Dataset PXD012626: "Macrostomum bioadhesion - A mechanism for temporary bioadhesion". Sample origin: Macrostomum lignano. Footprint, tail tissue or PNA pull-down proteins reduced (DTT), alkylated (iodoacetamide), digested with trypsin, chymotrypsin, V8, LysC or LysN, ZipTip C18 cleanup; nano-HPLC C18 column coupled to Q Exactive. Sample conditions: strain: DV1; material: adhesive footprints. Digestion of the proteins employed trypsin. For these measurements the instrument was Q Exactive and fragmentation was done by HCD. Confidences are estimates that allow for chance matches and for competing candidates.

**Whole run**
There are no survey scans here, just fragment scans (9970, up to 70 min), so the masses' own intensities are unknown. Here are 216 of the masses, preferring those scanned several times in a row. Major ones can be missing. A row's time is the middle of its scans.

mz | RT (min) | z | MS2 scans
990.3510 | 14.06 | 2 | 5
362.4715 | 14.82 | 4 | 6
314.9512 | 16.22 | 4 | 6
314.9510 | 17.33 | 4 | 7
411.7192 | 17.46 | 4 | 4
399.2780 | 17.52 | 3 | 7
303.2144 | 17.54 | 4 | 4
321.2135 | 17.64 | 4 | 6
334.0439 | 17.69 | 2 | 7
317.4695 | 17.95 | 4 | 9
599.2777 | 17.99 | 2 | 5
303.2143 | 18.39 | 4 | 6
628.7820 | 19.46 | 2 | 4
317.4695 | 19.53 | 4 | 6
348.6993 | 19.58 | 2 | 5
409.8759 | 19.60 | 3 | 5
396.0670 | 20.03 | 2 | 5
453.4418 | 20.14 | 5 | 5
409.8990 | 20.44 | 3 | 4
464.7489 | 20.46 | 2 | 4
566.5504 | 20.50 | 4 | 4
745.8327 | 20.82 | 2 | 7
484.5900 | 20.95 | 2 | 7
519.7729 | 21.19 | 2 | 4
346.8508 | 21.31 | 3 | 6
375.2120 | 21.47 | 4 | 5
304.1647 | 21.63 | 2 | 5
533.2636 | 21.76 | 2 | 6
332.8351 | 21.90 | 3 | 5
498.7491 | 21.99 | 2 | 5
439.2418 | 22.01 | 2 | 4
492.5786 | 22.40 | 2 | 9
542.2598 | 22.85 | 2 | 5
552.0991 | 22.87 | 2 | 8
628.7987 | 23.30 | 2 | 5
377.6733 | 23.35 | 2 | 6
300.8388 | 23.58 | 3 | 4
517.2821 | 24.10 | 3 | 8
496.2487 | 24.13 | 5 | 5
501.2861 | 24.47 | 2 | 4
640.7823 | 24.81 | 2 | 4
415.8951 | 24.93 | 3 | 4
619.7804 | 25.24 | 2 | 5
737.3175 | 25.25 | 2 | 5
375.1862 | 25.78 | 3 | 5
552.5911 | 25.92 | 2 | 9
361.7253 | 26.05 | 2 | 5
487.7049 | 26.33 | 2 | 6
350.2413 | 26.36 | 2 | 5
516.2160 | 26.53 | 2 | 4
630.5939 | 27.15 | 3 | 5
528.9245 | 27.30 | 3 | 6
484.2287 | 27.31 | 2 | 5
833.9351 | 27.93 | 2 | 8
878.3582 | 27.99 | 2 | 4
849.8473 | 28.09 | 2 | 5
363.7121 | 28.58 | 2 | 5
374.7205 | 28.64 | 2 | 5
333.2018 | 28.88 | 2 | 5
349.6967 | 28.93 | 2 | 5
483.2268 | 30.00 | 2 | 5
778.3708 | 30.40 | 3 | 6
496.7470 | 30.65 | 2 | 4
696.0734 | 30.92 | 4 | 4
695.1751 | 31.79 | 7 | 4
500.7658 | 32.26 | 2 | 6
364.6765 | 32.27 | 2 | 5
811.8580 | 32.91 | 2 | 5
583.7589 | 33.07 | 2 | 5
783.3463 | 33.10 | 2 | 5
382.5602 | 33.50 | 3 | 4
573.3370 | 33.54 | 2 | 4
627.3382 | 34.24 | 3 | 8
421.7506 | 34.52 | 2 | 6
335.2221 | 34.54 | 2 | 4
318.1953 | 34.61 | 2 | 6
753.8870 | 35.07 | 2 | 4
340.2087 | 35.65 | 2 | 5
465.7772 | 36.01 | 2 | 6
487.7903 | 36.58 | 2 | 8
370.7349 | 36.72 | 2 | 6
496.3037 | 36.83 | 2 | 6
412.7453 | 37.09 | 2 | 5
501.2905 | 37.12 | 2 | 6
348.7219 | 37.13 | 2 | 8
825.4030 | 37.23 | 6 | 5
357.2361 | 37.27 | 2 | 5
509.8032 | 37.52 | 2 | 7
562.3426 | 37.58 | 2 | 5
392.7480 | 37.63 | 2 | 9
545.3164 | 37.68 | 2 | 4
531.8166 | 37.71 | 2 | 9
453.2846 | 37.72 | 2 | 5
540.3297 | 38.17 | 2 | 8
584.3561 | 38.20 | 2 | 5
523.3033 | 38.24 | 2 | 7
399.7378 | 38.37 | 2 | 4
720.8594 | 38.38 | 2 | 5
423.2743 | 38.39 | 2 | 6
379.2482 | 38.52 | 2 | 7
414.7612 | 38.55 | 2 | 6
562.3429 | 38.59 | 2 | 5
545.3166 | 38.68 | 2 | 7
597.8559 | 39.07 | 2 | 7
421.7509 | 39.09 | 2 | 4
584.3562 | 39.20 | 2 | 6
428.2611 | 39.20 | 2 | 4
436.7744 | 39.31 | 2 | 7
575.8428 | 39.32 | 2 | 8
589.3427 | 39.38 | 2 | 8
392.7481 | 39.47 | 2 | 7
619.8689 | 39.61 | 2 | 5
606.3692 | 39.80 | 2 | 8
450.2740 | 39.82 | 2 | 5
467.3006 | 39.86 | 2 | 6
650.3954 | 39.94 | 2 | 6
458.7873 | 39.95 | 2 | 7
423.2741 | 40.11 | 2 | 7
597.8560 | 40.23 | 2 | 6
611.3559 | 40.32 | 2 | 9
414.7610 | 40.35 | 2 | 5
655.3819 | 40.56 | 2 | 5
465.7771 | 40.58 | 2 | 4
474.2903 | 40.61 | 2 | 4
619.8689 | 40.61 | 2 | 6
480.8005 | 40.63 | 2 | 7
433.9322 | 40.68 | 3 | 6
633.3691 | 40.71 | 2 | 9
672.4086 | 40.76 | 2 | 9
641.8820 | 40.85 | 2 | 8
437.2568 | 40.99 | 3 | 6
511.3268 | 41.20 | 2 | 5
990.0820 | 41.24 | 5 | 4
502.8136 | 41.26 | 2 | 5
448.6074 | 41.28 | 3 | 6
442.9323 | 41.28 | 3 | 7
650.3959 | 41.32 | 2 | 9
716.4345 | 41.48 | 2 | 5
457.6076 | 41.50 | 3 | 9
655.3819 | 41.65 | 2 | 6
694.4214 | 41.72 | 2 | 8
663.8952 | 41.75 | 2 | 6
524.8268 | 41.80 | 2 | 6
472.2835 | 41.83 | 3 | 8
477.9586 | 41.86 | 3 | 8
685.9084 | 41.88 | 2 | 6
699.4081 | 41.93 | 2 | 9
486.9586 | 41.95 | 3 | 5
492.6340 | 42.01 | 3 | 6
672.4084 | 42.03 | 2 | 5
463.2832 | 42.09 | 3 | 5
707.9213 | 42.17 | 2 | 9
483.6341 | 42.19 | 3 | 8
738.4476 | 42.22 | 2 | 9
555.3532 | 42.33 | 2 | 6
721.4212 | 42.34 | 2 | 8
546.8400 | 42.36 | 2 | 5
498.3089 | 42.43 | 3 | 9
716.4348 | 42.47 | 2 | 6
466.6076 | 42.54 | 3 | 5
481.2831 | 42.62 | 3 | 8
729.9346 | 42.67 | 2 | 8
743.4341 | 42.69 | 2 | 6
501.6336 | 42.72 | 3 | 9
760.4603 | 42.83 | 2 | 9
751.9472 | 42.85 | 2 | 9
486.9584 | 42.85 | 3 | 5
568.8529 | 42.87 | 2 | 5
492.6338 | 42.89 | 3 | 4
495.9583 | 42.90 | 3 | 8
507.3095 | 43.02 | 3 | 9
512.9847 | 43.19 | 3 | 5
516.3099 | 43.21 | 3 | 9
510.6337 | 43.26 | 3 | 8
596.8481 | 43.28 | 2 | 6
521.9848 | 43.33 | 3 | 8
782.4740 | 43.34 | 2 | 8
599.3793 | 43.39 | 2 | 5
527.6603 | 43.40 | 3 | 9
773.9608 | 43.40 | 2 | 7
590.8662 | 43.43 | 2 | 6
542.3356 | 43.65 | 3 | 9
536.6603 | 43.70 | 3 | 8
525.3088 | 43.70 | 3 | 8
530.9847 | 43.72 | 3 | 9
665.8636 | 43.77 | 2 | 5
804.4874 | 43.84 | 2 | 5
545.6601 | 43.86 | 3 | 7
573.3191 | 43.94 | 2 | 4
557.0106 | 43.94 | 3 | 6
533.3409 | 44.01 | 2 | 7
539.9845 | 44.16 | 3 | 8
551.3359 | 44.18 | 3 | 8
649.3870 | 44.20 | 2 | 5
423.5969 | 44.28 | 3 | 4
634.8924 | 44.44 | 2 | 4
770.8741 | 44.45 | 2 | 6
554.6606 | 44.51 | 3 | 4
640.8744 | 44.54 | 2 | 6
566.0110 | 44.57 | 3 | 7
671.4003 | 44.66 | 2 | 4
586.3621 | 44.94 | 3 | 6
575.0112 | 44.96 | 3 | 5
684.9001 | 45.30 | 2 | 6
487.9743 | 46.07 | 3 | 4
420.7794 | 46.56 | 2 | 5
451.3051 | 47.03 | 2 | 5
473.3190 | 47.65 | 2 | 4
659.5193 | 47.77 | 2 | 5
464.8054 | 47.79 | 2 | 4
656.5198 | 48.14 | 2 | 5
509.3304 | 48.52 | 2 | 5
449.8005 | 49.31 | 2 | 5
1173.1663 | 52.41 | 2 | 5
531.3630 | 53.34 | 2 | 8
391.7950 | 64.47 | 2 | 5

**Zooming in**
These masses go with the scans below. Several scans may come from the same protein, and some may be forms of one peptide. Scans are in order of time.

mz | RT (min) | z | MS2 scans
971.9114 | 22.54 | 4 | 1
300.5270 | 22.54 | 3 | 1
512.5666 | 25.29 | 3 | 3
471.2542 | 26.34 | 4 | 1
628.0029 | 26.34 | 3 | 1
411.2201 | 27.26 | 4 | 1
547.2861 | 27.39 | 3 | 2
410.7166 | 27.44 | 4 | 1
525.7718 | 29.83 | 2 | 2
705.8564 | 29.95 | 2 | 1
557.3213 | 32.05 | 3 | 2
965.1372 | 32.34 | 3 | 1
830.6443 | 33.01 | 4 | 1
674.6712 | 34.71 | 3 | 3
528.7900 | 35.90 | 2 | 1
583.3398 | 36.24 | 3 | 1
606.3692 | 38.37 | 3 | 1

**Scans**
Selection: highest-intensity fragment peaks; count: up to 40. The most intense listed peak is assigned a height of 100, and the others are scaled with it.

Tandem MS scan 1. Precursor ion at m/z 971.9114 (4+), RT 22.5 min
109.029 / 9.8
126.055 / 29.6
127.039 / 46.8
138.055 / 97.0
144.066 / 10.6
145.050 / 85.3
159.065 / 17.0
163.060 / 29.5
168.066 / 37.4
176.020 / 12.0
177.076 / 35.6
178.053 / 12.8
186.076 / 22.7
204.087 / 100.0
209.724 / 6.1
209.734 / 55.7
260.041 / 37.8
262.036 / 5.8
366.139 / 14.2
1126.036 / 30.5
Match: unknown

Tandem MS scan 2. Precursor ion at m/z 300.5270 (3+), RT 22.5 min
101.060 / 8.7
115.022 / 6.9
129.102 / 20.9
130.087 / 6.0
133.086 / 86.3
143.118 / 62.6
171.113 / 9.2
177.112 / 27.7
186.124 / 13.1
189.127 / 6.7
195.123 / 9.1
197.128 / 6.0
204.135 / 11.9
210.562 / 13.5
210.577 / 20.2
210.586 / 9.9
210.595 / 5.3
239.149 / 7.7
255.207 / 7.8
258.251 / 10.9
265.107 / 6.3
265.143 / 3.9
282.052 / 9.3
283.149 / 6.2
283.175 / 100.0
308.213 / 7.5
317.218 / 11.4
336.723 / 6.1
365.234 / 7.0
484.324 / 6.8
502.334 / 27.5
Match: AVGGLGKLGK
Confidence: confident, 99%
Protein: Dermcidin (DCD, P81605, Homo sapiens), a common contaminant
Peak labels:
y2 +GK	204.135
y3 +L	317.218
y5 +GK	502.334
y6^2+ +L	308.213
y7^2+ +G	336.723
y8^2+ +G	365.234
b2 +AV	171.113
y1-18	129.102
y1-17	130.087
y2-18	186.124
b7-18^2+	283.175
a2	143.118

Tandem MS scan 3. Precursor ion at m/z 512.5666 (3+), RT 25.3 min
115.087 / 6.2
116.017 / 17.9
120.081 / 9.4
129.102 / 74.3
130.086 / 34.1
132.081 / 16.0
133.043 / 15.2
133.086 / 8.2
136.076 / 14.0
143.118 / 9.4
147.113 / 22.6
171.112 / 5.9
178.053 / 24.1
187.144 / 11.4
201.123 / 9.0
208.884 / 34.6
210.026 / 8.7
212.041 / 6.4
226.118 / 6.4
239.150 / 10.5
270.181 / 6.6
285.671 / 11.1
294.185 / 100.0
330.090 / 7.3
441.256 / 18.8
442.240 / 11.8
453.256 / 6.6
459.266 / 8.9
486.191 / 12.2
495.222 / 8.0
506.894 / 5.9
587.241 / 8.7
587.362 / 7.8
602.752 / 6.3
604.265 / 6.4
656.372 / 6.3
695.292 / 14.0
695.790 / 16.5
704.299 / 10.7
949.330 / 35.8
Match: [+42.0106]-ASKDDEYDYLFK
Confidence: fairly confident, 90%
Protein: Uncharacterized protein (BOX15_Mlig011041g1, A0A267GJM0)
Peak labels:
y1 +K	147.113
y2 +F	294.185
y4^2+ +YL	285.671
y9^2+	604.265
b11^2+	695.292
y1-18	129.102
y1-17	130.086
b8-17	949.330
precursor-17^3+	506.894
imm. F	120.081
imm. Y	136.076
b11^2+ isotope	695.790

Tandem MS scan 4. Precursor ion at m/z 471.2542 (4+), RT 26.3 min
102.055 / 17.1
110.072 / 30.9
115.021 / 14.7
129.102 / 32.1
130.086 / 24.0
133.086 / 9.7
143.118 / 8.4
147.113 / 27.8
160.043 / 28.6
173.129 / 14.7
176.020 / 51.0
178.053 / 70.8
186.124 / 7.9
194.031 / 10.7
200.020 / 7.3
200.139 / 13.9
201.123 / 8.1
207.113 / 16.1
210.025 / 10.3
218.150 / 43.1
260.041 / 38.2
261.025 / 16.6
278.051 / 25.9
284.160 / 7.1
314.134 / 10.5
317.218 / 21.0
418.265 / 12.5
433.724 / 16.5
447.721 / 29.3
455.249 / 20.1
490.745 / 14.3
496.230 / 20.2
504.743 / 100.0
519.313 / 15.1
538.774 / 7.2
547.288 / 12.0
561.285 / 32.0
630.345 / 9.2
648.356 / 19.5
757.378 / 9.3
Match: NVRC[+57.0215]INHNIIETTVAK
Confidence: confident, 99%
Protein: Uncharacterized protein (BOX15_Mlig007489g2, A0A267ETH5)
Peak labels:
y1 +K	147.113
y2 +A	218.150
y3 +V	317.218
y4 +T	418.265
y5 +T	519.313
y6 +E	648.356
b6	757.378
b7^2+ +H	447.721
b8^2+ +N	504.743
b9^2+ +I	561.285
y1-18	129.102
y1-17	130.086
y2-18	200.139
y2-17	201.123
y6-18	630.345
b8-17^2+	496.230
a2	186.124
imm. E	102.055
imm. H	110.072

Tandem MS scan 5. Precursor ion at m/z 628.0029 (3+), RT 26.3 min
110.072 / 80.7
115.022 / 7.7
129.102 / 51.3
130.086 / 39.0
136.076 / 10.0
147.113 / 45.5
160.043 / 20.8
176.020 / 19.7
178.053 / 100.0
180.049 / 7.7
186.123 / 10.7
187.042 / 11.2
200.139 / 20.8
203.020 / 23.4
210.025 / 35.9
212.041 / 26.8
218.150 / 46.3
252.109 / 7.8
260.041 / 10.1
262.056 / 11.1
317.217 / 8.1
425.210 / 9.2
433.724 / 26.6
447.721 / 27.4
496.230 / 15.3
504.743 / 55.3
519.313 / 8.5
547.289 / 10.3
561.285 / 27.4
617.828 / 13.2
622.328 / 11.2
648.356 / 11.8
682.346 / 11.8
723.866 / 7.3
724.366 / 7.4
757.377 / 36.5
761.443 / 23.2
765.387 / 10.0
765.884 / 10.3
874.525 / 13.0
The same neutral mass as scan 4, in a different charge state and at about the same time. Recurring here: scan 4's b7^2+, b8^2+, b9^2+, y1, y2, y3, y5 and y6.
Match: NVRC[+57.0215]INHNIIETTVAK
Confidence: confident, 99%
Protein: Uncharacterized protein (BOX15_Mlig007489g2, A0A267ETH5)
Peak labels:
y1 +K	147.113
y2 +A	218.150
y3 +V	317.217
y5 +TT	519.313
y6 +E	648.356
y7 +I	761.443
y8 +I	874.525
b6	757.377
b7^2+ +H	447.721
b8^2+ +N	504.743
b9^2+ +I	561.285
b10^2+ +I	617.828
b11^2+ +E	682.346
y1-18	129.102
y1-17	130.086
y2-18	200.139
b8-17^2+	496.230
b12-18^2+	723.866
a2	186.123
precursor-17^3+	622.328
int. NH	252.109
imm. H	110.072
b12-18^2+ isotope	724.366

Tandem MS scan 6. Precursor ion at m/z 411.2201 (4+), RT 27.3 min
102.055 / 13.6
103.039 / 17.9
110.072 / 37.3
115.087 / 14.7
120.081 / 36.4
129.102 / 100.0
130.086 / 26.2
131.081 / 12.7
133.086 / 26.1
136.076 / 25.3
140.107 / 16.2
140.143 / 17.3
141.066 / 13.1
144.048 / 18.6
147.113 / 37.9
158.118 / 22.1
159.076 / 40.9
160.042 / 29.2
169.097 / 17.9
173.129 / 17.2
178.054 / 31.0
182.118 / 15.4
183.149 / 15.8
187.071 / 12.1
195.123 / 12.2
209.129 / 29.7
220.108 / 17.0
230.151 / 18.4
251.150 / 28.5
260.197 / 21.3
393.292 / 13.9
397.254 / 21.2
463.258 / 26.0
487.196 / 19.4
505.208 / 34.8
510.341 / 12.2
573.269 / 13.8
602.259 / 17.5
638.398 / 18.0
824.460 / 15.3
Match: TKC[+57.0215]DPLTGEQLHLK isolated at M+2
Confidence: confident, 99%
Protein: Uncharacterized protein (BOX15_Mlig007489g2, A0A267ETH5)
Peak labels:
y1 +K	147.113
y2 +L	260.197
y3 +H	397.254
y4 +L	510.341
y5 +Q	638.398
y7 +GE	824.460
y8^2+ +T	463.258
b2 +TK	230.151
b4 +C[+57.0215]D	505.208
b5 +P	602.259
y1-18	129.102
y1-17	130.086
b4-18	487.196
imm. E	102.055
imm. H	110.072

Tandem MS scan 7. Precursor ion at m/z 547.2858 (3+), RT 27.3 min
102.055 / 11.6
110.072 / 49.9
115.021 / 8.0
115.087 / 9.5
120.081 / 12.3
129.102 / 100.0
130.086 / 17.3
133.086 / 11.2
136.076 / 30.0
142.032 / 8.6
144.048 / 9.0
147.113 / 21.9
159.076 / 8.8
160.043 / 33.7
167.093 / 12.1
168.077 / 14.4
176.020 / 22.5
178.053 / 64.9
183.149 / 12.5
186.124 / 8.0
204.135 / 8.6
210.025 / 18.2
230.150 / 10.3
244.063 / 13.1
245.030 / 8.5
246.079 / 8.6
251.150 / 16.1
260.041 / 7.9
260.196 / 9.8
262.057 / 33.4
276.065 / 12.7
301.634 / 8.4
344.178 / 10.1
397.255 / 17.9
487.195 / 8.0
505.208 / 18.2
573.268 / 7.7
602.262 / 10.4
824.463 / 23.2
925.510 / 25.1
Match: TKC[+57.0215]DPLTGEQLHLK
Confidence: confident, 99%
Protein: Uncharacterized protein (BOX15_Mlig007489g2, A0A267ETH5)
Peak labels:
y1 +K	147.113
y2 +L	260.196
y3 +H	397.255
y7	824.463
y8 +T	925.510
b2 +TK	230.150
b4 +C[+57.0215]D	505.208
b5 +P	602.262
b5^2+	301.634
y1-18	129.102
y1-17	130.086
b4-18	487.195
imm. E	102.055
imm. H	110.072

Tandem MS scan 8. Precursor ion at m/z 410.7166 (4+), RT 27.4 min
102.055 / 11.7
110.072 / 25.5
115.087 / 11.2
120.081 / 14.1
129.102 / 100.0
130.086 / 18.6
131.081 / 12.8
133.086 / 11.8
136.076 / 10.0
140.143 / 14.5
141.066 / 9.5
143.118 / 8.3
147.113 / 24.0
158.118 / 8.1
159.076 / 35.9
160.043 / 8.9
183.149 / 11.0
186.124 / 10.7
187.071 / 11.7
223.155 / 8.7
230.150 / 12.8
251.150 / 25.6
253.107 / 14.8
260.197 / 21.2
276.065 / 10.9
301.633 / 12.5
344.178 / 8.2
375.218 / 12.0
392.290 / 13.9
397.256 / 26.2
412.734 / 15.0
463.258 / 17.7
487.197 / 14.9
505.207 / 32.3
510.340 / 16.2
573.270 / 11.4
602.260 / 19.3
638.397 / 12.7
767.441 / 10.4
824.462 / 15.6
Same neutral mass as scan 7, at another charge and at about the same time. Recurring here: scan 7's b2, b4, b5, b5^2+, y1, y2, y3 and y7.
Match: TKC[+57.0215]DPLTGEQLHLK
Confidence: confident, 99%
Protein: Uncharacterized protein (BOX15_Mlig007489g2, A0A267ETH5)
Peak labels:
y1 +K	147.113
y2 +L	260.197
y3 +H	397.256
y4 +L	510.340
y5 +Q	638.397
y6 +E	767.441
y7 +G	824.462
y7^2+	412.734
y8^2+ +T	463.258
b2 +TK	230.150
b4 +C[+57.0215]D	505.207
b4^2+	253.107
b5 +P	602.260
b5^2+	301.633
y1-18	129.102
y1-17	130.086
y6-18^2+	375.218
b4-18	487.197
int. TG-28	131.081
int. TG-18	141.066
int. TG	159.076
int. GE	187.071
int. LH-28	223.155
int. LH	251.150
int. C[+57.0215]D	276.065
imm. E	102.055
imm. H	110.072

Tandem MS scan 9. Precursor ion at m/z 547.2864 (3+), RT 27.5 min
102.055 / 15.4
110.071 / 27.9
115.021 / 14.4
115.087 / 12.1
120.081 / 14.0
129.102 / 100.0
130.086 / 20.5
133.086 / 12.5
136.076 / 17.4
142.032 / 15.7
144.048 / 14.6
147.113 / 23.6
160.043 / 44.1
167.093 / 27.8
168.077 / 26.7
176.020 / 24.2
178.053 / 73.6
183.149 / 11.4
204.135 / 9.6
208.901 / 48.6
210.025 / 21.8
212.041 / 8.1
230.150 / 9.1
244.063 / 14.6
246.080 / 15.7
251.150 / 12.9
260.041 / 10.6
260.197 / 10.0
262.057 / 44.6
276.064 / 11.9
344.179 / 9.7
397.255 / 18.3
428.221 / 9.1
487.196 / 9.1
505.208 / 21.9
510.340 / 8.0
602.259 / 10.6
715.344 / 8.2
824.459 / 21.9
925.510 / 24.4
The same neutral mass as scan 8, at another charge and at about the same time. Recurring here: scan 8's b2, b4, b5, y1, y2, y3, y4 and y7.
Match: TKC[+57.0215]DPLTGEQLHLK
Confidence: confident, 99%
Protein: Uncharacterized protein (BOX15_Mlig007489g2, A0A267ETH5)
Peak labels:
y1 +K	147.113
y2 +L	260.197
y3 +H	397.255
y4 +L	510.340
y7 +GEQ	824.459
y8 +T	925.510
b2 +TK	230.150
b4 +C[+57.0215]D	505.208
b5 +P	602.259
b6 +L	715.344
y1-18	129.102
y1-17	130.086
b4-18	487.196
imm. E	102.055
imm. H	110.071

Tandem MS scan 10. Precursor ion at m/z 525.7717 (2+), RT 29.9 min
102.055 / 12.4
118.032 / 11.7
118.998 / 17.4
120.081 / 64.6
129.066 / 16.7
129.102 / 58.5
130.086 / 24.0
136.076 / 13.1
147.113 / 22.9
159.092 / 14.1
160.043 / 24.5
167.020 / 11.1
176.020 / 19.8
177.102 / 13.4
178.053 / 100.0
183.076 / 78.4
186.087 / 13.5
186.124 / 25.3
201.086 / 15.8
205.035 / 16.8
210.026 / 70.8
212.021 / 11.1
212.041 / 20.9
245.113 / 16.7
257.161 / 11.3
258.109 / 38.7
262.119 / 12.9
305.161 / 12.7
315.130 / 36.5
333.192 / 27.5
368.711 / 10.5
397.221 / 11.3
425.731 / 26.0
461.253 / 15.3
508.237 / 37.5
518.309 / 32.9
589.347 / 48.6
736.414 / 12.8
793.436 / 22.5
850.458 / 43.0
Match: [+42.0106]-SAGGFAGKWK
Confidence: confident, 99%
Protein: FABP domain-containing protein (A0A1I8IW94)
Peak labels:
y1 +K	147.113
y2 +W	333.192
y4 +GK	518.309
y5 +A	589.347
y6 +F	736.414
y6^2+	368.711
y7 +G	793.436
y7^2+	397.221
y8 +G	850.458
y8^2+	425.731
y9^2+ +A	461.253
b2 +[+42.0106]-SA	201.086
b3 +G	258.109
b4 +G	315.130
y1-18	129.102
y1-17	130.086
b2-18	183.076
a1	102.055
int. AG	129.066
int. AGG	186.087
int. GK	186.124
int. AGK	257.161
int. GGF	262.119
imm. F	120.081
imm. W	159.092

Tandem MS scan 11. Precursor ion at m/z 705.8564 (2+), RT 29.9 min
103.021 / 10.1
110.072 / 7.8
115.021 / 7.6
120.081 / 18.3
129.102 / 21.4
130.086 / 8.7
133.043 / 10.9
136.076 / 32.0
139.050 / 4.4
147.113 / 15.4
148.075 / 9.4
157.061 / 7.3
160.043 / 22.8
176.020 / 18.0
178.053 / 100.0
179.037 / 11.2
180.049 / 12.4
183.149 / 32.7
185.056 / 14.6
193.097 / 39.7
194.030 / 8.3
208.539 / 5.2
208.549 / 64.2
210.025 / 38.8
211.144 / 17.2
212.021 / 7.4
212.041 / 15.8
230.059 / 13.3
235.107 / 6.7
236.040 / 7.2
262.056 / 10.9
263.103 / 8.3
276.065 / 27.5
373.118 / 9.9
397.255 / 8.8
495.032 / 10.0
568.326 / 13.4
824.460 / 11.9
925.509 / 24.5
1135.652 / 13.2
Compared with scan 7, the neutral mass is about 229.14 Da lighter. Recurring here: that scan's y1, y3, y7 and y8. Moved by the same mass: that scan's b4 to 276.065 (b2 here), b5 to 373.118 (b3 here).
Match: C[+57.0215]DPLTGEQLHLK
Confidence: fairly confident, 95%
Protein: Uncharacterized protein (BOX15_Mlig007489g2, A0A267ETH5)
Peak labels:
y1 +K	147.113
y3 +HL	397.255
y7	824.460
y8 +T	925.509
y10 +PL	1135.652
y10^2+	568.326
b2 +C[+57.0215]D	276.065
b3 +P	373.118
y1-18	129.102
y1-17	130.086
a1	133.043
imm. H	110.072

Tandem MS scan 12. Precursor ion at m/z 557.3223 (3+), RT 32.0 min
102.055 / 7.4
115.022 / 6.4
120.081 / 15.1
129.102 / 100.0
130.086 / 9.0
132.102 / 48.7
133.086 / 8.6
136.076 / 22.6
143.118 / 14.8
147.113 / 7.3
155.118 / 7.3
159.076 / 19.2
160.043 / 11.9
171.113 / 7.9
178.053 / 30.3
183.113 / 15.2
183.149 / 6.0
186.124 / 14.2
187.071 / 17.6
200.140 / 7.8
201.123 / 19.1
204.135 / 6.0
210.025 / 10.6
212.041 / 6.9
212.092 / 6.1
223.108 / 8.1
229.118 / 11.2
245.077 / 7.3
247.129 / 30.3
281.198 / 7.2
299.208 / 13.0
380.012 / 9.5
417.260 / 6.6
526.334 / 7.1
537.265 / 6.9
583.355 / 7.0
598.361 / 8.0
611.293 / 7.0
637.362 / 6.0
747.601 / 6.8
Match: no reliable match

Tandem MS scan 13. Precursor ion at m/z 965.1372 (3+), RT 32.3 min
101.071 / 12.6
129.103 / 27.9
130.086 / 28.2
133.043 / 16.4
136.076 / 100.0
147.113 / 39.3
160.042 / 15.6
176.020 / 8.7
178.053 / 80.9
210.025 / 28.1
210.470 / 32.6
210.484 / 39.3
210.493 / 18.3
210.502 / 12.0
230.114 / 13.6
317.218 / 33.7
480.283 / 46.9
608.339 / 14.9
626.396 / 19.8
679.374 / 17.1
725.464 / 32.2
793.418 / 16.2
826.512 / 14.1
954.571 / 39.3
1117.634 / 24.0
Match: none found

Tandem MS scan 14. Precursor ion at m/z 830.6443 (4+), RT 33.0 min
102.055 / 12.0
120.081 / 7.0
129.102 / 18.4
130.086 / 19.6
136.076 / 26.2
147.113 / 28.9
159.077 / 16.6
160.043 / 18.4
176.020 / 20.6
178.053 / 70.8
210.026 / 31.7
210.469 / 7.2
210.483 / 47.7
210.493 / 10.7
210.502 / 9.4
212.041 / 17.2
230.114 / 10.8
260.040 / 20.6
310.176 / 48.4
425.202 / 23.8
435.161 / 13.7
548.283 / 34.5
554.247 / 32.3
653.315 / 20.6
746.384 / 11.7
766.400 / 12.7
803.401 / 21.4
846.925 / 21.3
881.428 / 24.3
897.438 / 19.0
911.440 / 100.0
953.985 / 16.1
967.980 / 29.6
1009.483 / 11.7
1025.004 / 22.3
Match: RYLDGLTAERTSQNSELNNM[+15.9949]QDLVEDYK isolated at M+1
Confidence: confident, 98%
Protein: Keratin, type II cytoskeletal 2 epidermal (KRT2, P35908, Homo sapiens) (or a close relative), a common contaminant
Peak labels:
y1 +K	147.113
y2 +Y	310.176
y3 +D	425.202
y4 +E	554.247
y5 +V	653.315
y6 +L	766.400
y7 +D	881.428
y8 +Q	1009.483
b4	548.283
b13^2+	746.384
b14^2+ +N	803.401
b15^2+ +S	846.925
b16^2+ +E	911.440
b17^2+ +L	967.980
b18^2+ +N	1025.004
y1-18	129.102
y1-17	130.086
imm. E	102.055
imm. Y	136.076

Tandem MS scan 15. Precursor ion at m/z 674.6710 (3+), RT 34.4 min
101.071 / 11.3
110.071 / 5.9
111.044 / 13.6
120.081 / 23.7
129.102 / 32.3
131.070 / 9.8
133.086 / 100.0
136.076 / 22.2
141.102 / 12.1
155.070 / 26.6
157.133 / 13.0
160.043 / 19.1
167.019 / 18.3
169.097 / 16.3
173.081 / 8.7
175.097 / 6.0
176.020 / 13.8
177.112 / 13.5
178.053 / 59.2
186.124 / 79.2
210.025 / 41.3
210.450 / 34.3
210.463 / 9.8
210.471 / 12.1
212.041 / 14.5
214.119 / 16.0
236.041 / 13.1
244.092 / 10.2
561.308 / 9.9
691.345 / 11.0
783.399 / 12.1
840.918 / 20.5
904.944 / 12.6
Match: NVQDAIADAEQRGEH[+57.0215]ALK
Confidence: doubtful, 30%
Protein: Keratin, type II cytoskeletal 2 epidermal (KRT2, P35908, Homo sapiens) (or a close relative), a common contaminant, if the peptide is right
Peak labels:
y12^2+	691.345
y14^2+ +AI	783.399
y15^2+ +D	840.918
y16^2+ +Q	904.944
b2 +NV	214.119
y1-18	129.102
a2	186.124
imm. Q	101.071
imm. H	110.071

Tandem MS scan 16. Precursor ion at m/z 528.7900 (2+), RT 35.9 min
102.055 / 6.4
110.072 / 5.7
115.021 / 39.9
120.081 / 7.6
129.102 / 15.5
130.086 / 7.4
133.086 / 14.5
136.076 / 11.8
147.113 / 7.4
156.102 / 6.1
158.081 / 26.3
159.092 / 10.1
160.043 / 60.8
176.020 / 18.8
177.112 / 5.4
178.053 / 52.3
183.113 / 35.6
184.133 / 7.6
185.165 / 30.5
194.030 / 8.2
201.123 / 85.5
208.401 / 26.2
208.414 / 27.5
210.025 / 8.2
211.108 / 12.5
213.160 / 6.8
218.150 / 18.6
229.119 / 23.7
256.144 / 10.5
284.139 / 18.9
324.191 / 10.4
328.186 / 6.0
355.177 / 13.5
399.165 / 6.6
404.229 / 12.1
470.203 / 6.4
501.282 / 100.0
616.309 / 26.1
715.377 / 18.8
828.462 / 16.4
Match: EVLVDPWAK
Confidence: confident, 99%
Protein: Vitellogenin domain-containing protein (BOX15_Mlig024341g3, A0A267GF58)
Peak labels:
y1 +K	147.113
y2 +A	218.150
y3 +W	404.229
y4 +P	501.282
y5 +D	616.309
y6 +V	715.377
y7 +L	828.462
b2 +EV	229.119
y1-18	129.102
y1-17	130.086
b2-18	211.108
b3-18	324.191
a1	102.055
a2	201.123
int. VL-28	185.165
int. VL	213.160
int. PW-28	256.144
int. PW	284.139
int. LVD	328.186
int. PWA	355.177
int. DPW	399.165
int. DPWA	470.203
imm. W	159.092

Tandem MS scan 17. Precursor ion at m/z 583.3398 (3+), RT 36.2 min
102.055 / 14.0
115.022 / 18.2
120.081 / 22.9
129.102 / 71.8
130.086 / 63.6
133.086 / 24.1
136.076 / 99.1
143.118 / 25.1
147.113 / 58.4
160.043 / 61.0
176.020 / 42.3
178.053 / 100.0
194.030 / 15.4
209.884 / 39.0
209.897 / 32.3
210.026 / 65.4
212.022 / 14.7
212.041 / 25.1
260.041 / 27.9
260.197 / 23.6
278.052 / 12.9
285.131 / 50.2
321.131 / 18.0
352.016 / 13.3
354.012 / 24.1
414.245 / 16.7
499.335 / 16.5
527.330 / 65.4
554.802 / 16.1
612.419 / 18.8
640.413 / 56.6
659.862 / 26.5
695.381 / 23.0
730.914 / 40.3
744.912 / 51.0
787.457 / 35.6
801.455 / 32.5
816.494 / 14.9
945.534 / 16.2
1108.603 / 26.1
Match: RISGLIYEETRAVLK
Confidence: confident, 99%
Protein: Histone H4 (A0A1I8JLE2)
Peak labels:
y1 +K	147.113
y2 +L	260.197
y7	816.494
y8 +E	945.534
y9 +Y	1108.603
y9^2+	554.802
b4	414.245
b5 +L	527.330
b6 +I	640.413
b11^2+	659.862
b12^2+ +A	695.381
b13^2+ +V	744.912
b14^2+ +L	801.455
y1-18	129.102
y1-17	130.086
y13-18^2+	730.914
y14-18^2+	787.457
a5	499.335
a6	612.419
imm. E	102.055
imm. Y	136.076

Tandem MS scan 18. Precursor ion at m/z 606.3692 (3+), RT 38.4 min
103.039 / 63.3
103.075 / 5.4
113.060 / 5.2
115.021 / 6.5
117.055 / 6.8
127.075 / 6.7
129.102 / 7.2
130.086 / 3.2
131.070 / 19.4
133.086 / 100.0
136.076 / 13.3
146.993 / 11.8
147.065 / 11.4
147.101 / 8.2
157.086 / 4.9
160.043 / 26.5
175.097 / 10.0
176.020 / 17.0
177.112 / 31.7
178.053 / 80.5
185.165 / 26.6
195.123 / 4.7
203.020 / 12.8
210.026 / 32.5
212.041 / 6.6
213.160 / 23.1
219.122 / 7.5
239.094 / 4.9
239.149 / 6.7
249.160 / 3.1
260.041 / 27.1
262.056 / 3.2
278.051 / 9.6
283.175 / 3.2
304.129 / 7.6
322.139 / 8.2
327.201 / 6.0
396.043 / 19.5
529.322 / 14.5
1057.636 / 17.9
Match: VLLYSALPTVGTRISVK
Confidence: tentative, 60%
Protein: Vitellogenin domain-containing protein (BOX15_Mlig024341g3, A0A267GF58), if the peptide is right
Peak labels:
y10^2+	529.322
b2 +VL	213.160
b10	1057.636
y1-18	129.102
y1-17	130.086
a2	185.165
imm. Y	136.076

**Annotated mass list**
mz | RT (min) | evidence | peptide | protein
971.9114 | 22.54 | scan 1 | unknown | -
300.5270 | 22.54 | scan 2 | AVGGLGKLGK | DCD of Homo sapiens, a contaminant
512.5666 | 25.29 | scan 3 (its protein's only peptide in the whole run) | [+42.0106]-ASKDDEYDYLFK | Uncharacterized protein (A0A267GJM0) (rests on one peptide)
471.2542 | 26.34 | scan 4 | NVRC[+57.0215]INHNIIETTVAK | Uncharacterized protein (A0A267ETH5)
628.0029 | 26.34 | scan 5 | NVRC[+57.0215]INHNIIETTVAK | Uncharacterized protein (A0A267ETH5)
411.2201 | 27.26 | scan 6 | TKC[+57.0215]DPLTGEQLHLK isolated at M+2 | Uncharacterized protein (A0A267ETH5)
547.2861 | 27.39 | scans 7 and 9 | TKC[+57.0215]DPLTGEQLHLK | Uncharacterized protein (A0A267ETH5)
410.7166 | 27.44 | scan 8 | TKC[+57.0215]DPLTGEQLHLK | Uncharacterized protein (A0A267ETH5)
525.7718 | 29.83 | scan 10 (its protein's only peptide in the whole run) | [+42.0106]-SAGGFAGKWK | FABP domain-containing protein (A0A1I8IW94) (rests on one peptide)
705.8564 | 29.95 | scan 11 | C[+57.0215]DPLTGEQLHLK | Uncharacterized protein (A0A267ETH5)
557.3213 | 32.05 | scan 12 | unknown | -
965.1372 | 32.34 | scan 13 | unknown | -
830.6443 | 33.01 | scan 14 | RYLDGLTAERTSQNSELNNM[+15.9949]QDLVEDYK isolated at M+1 | KRT2 of Homo sapiens (or a close relative), a contaminant
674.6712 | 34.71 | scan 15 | NVQDAIADAEQRGEH[+57.0215]ALK (only a guess) | KRT2 of Homo sapiens (or a close relative), a contaminant, if the peptide is right
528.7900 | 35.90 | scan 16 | EVLVDPWAK | Vitellogenin domain-containing protein (A0A267GF58)
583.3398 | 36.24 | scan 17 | RISGLIYEETRAVLK | Histone H4 (A0A1I8JLE2)
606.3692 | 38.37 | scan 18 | VLLYSALPTVGTRISVK (uncertain) | Vitellogenin domain-containing protein (A0A267GF58), if the peptide is right

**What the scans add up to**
- Scans 4, 5, 6, 7, 8, 9 and 11: 3 peptides of Uncharacterized protein (BOX15_Mlig007489g2, A0A267ETH5). These scans cover residues 739-752 and 1657-1672 of its 4021 residues.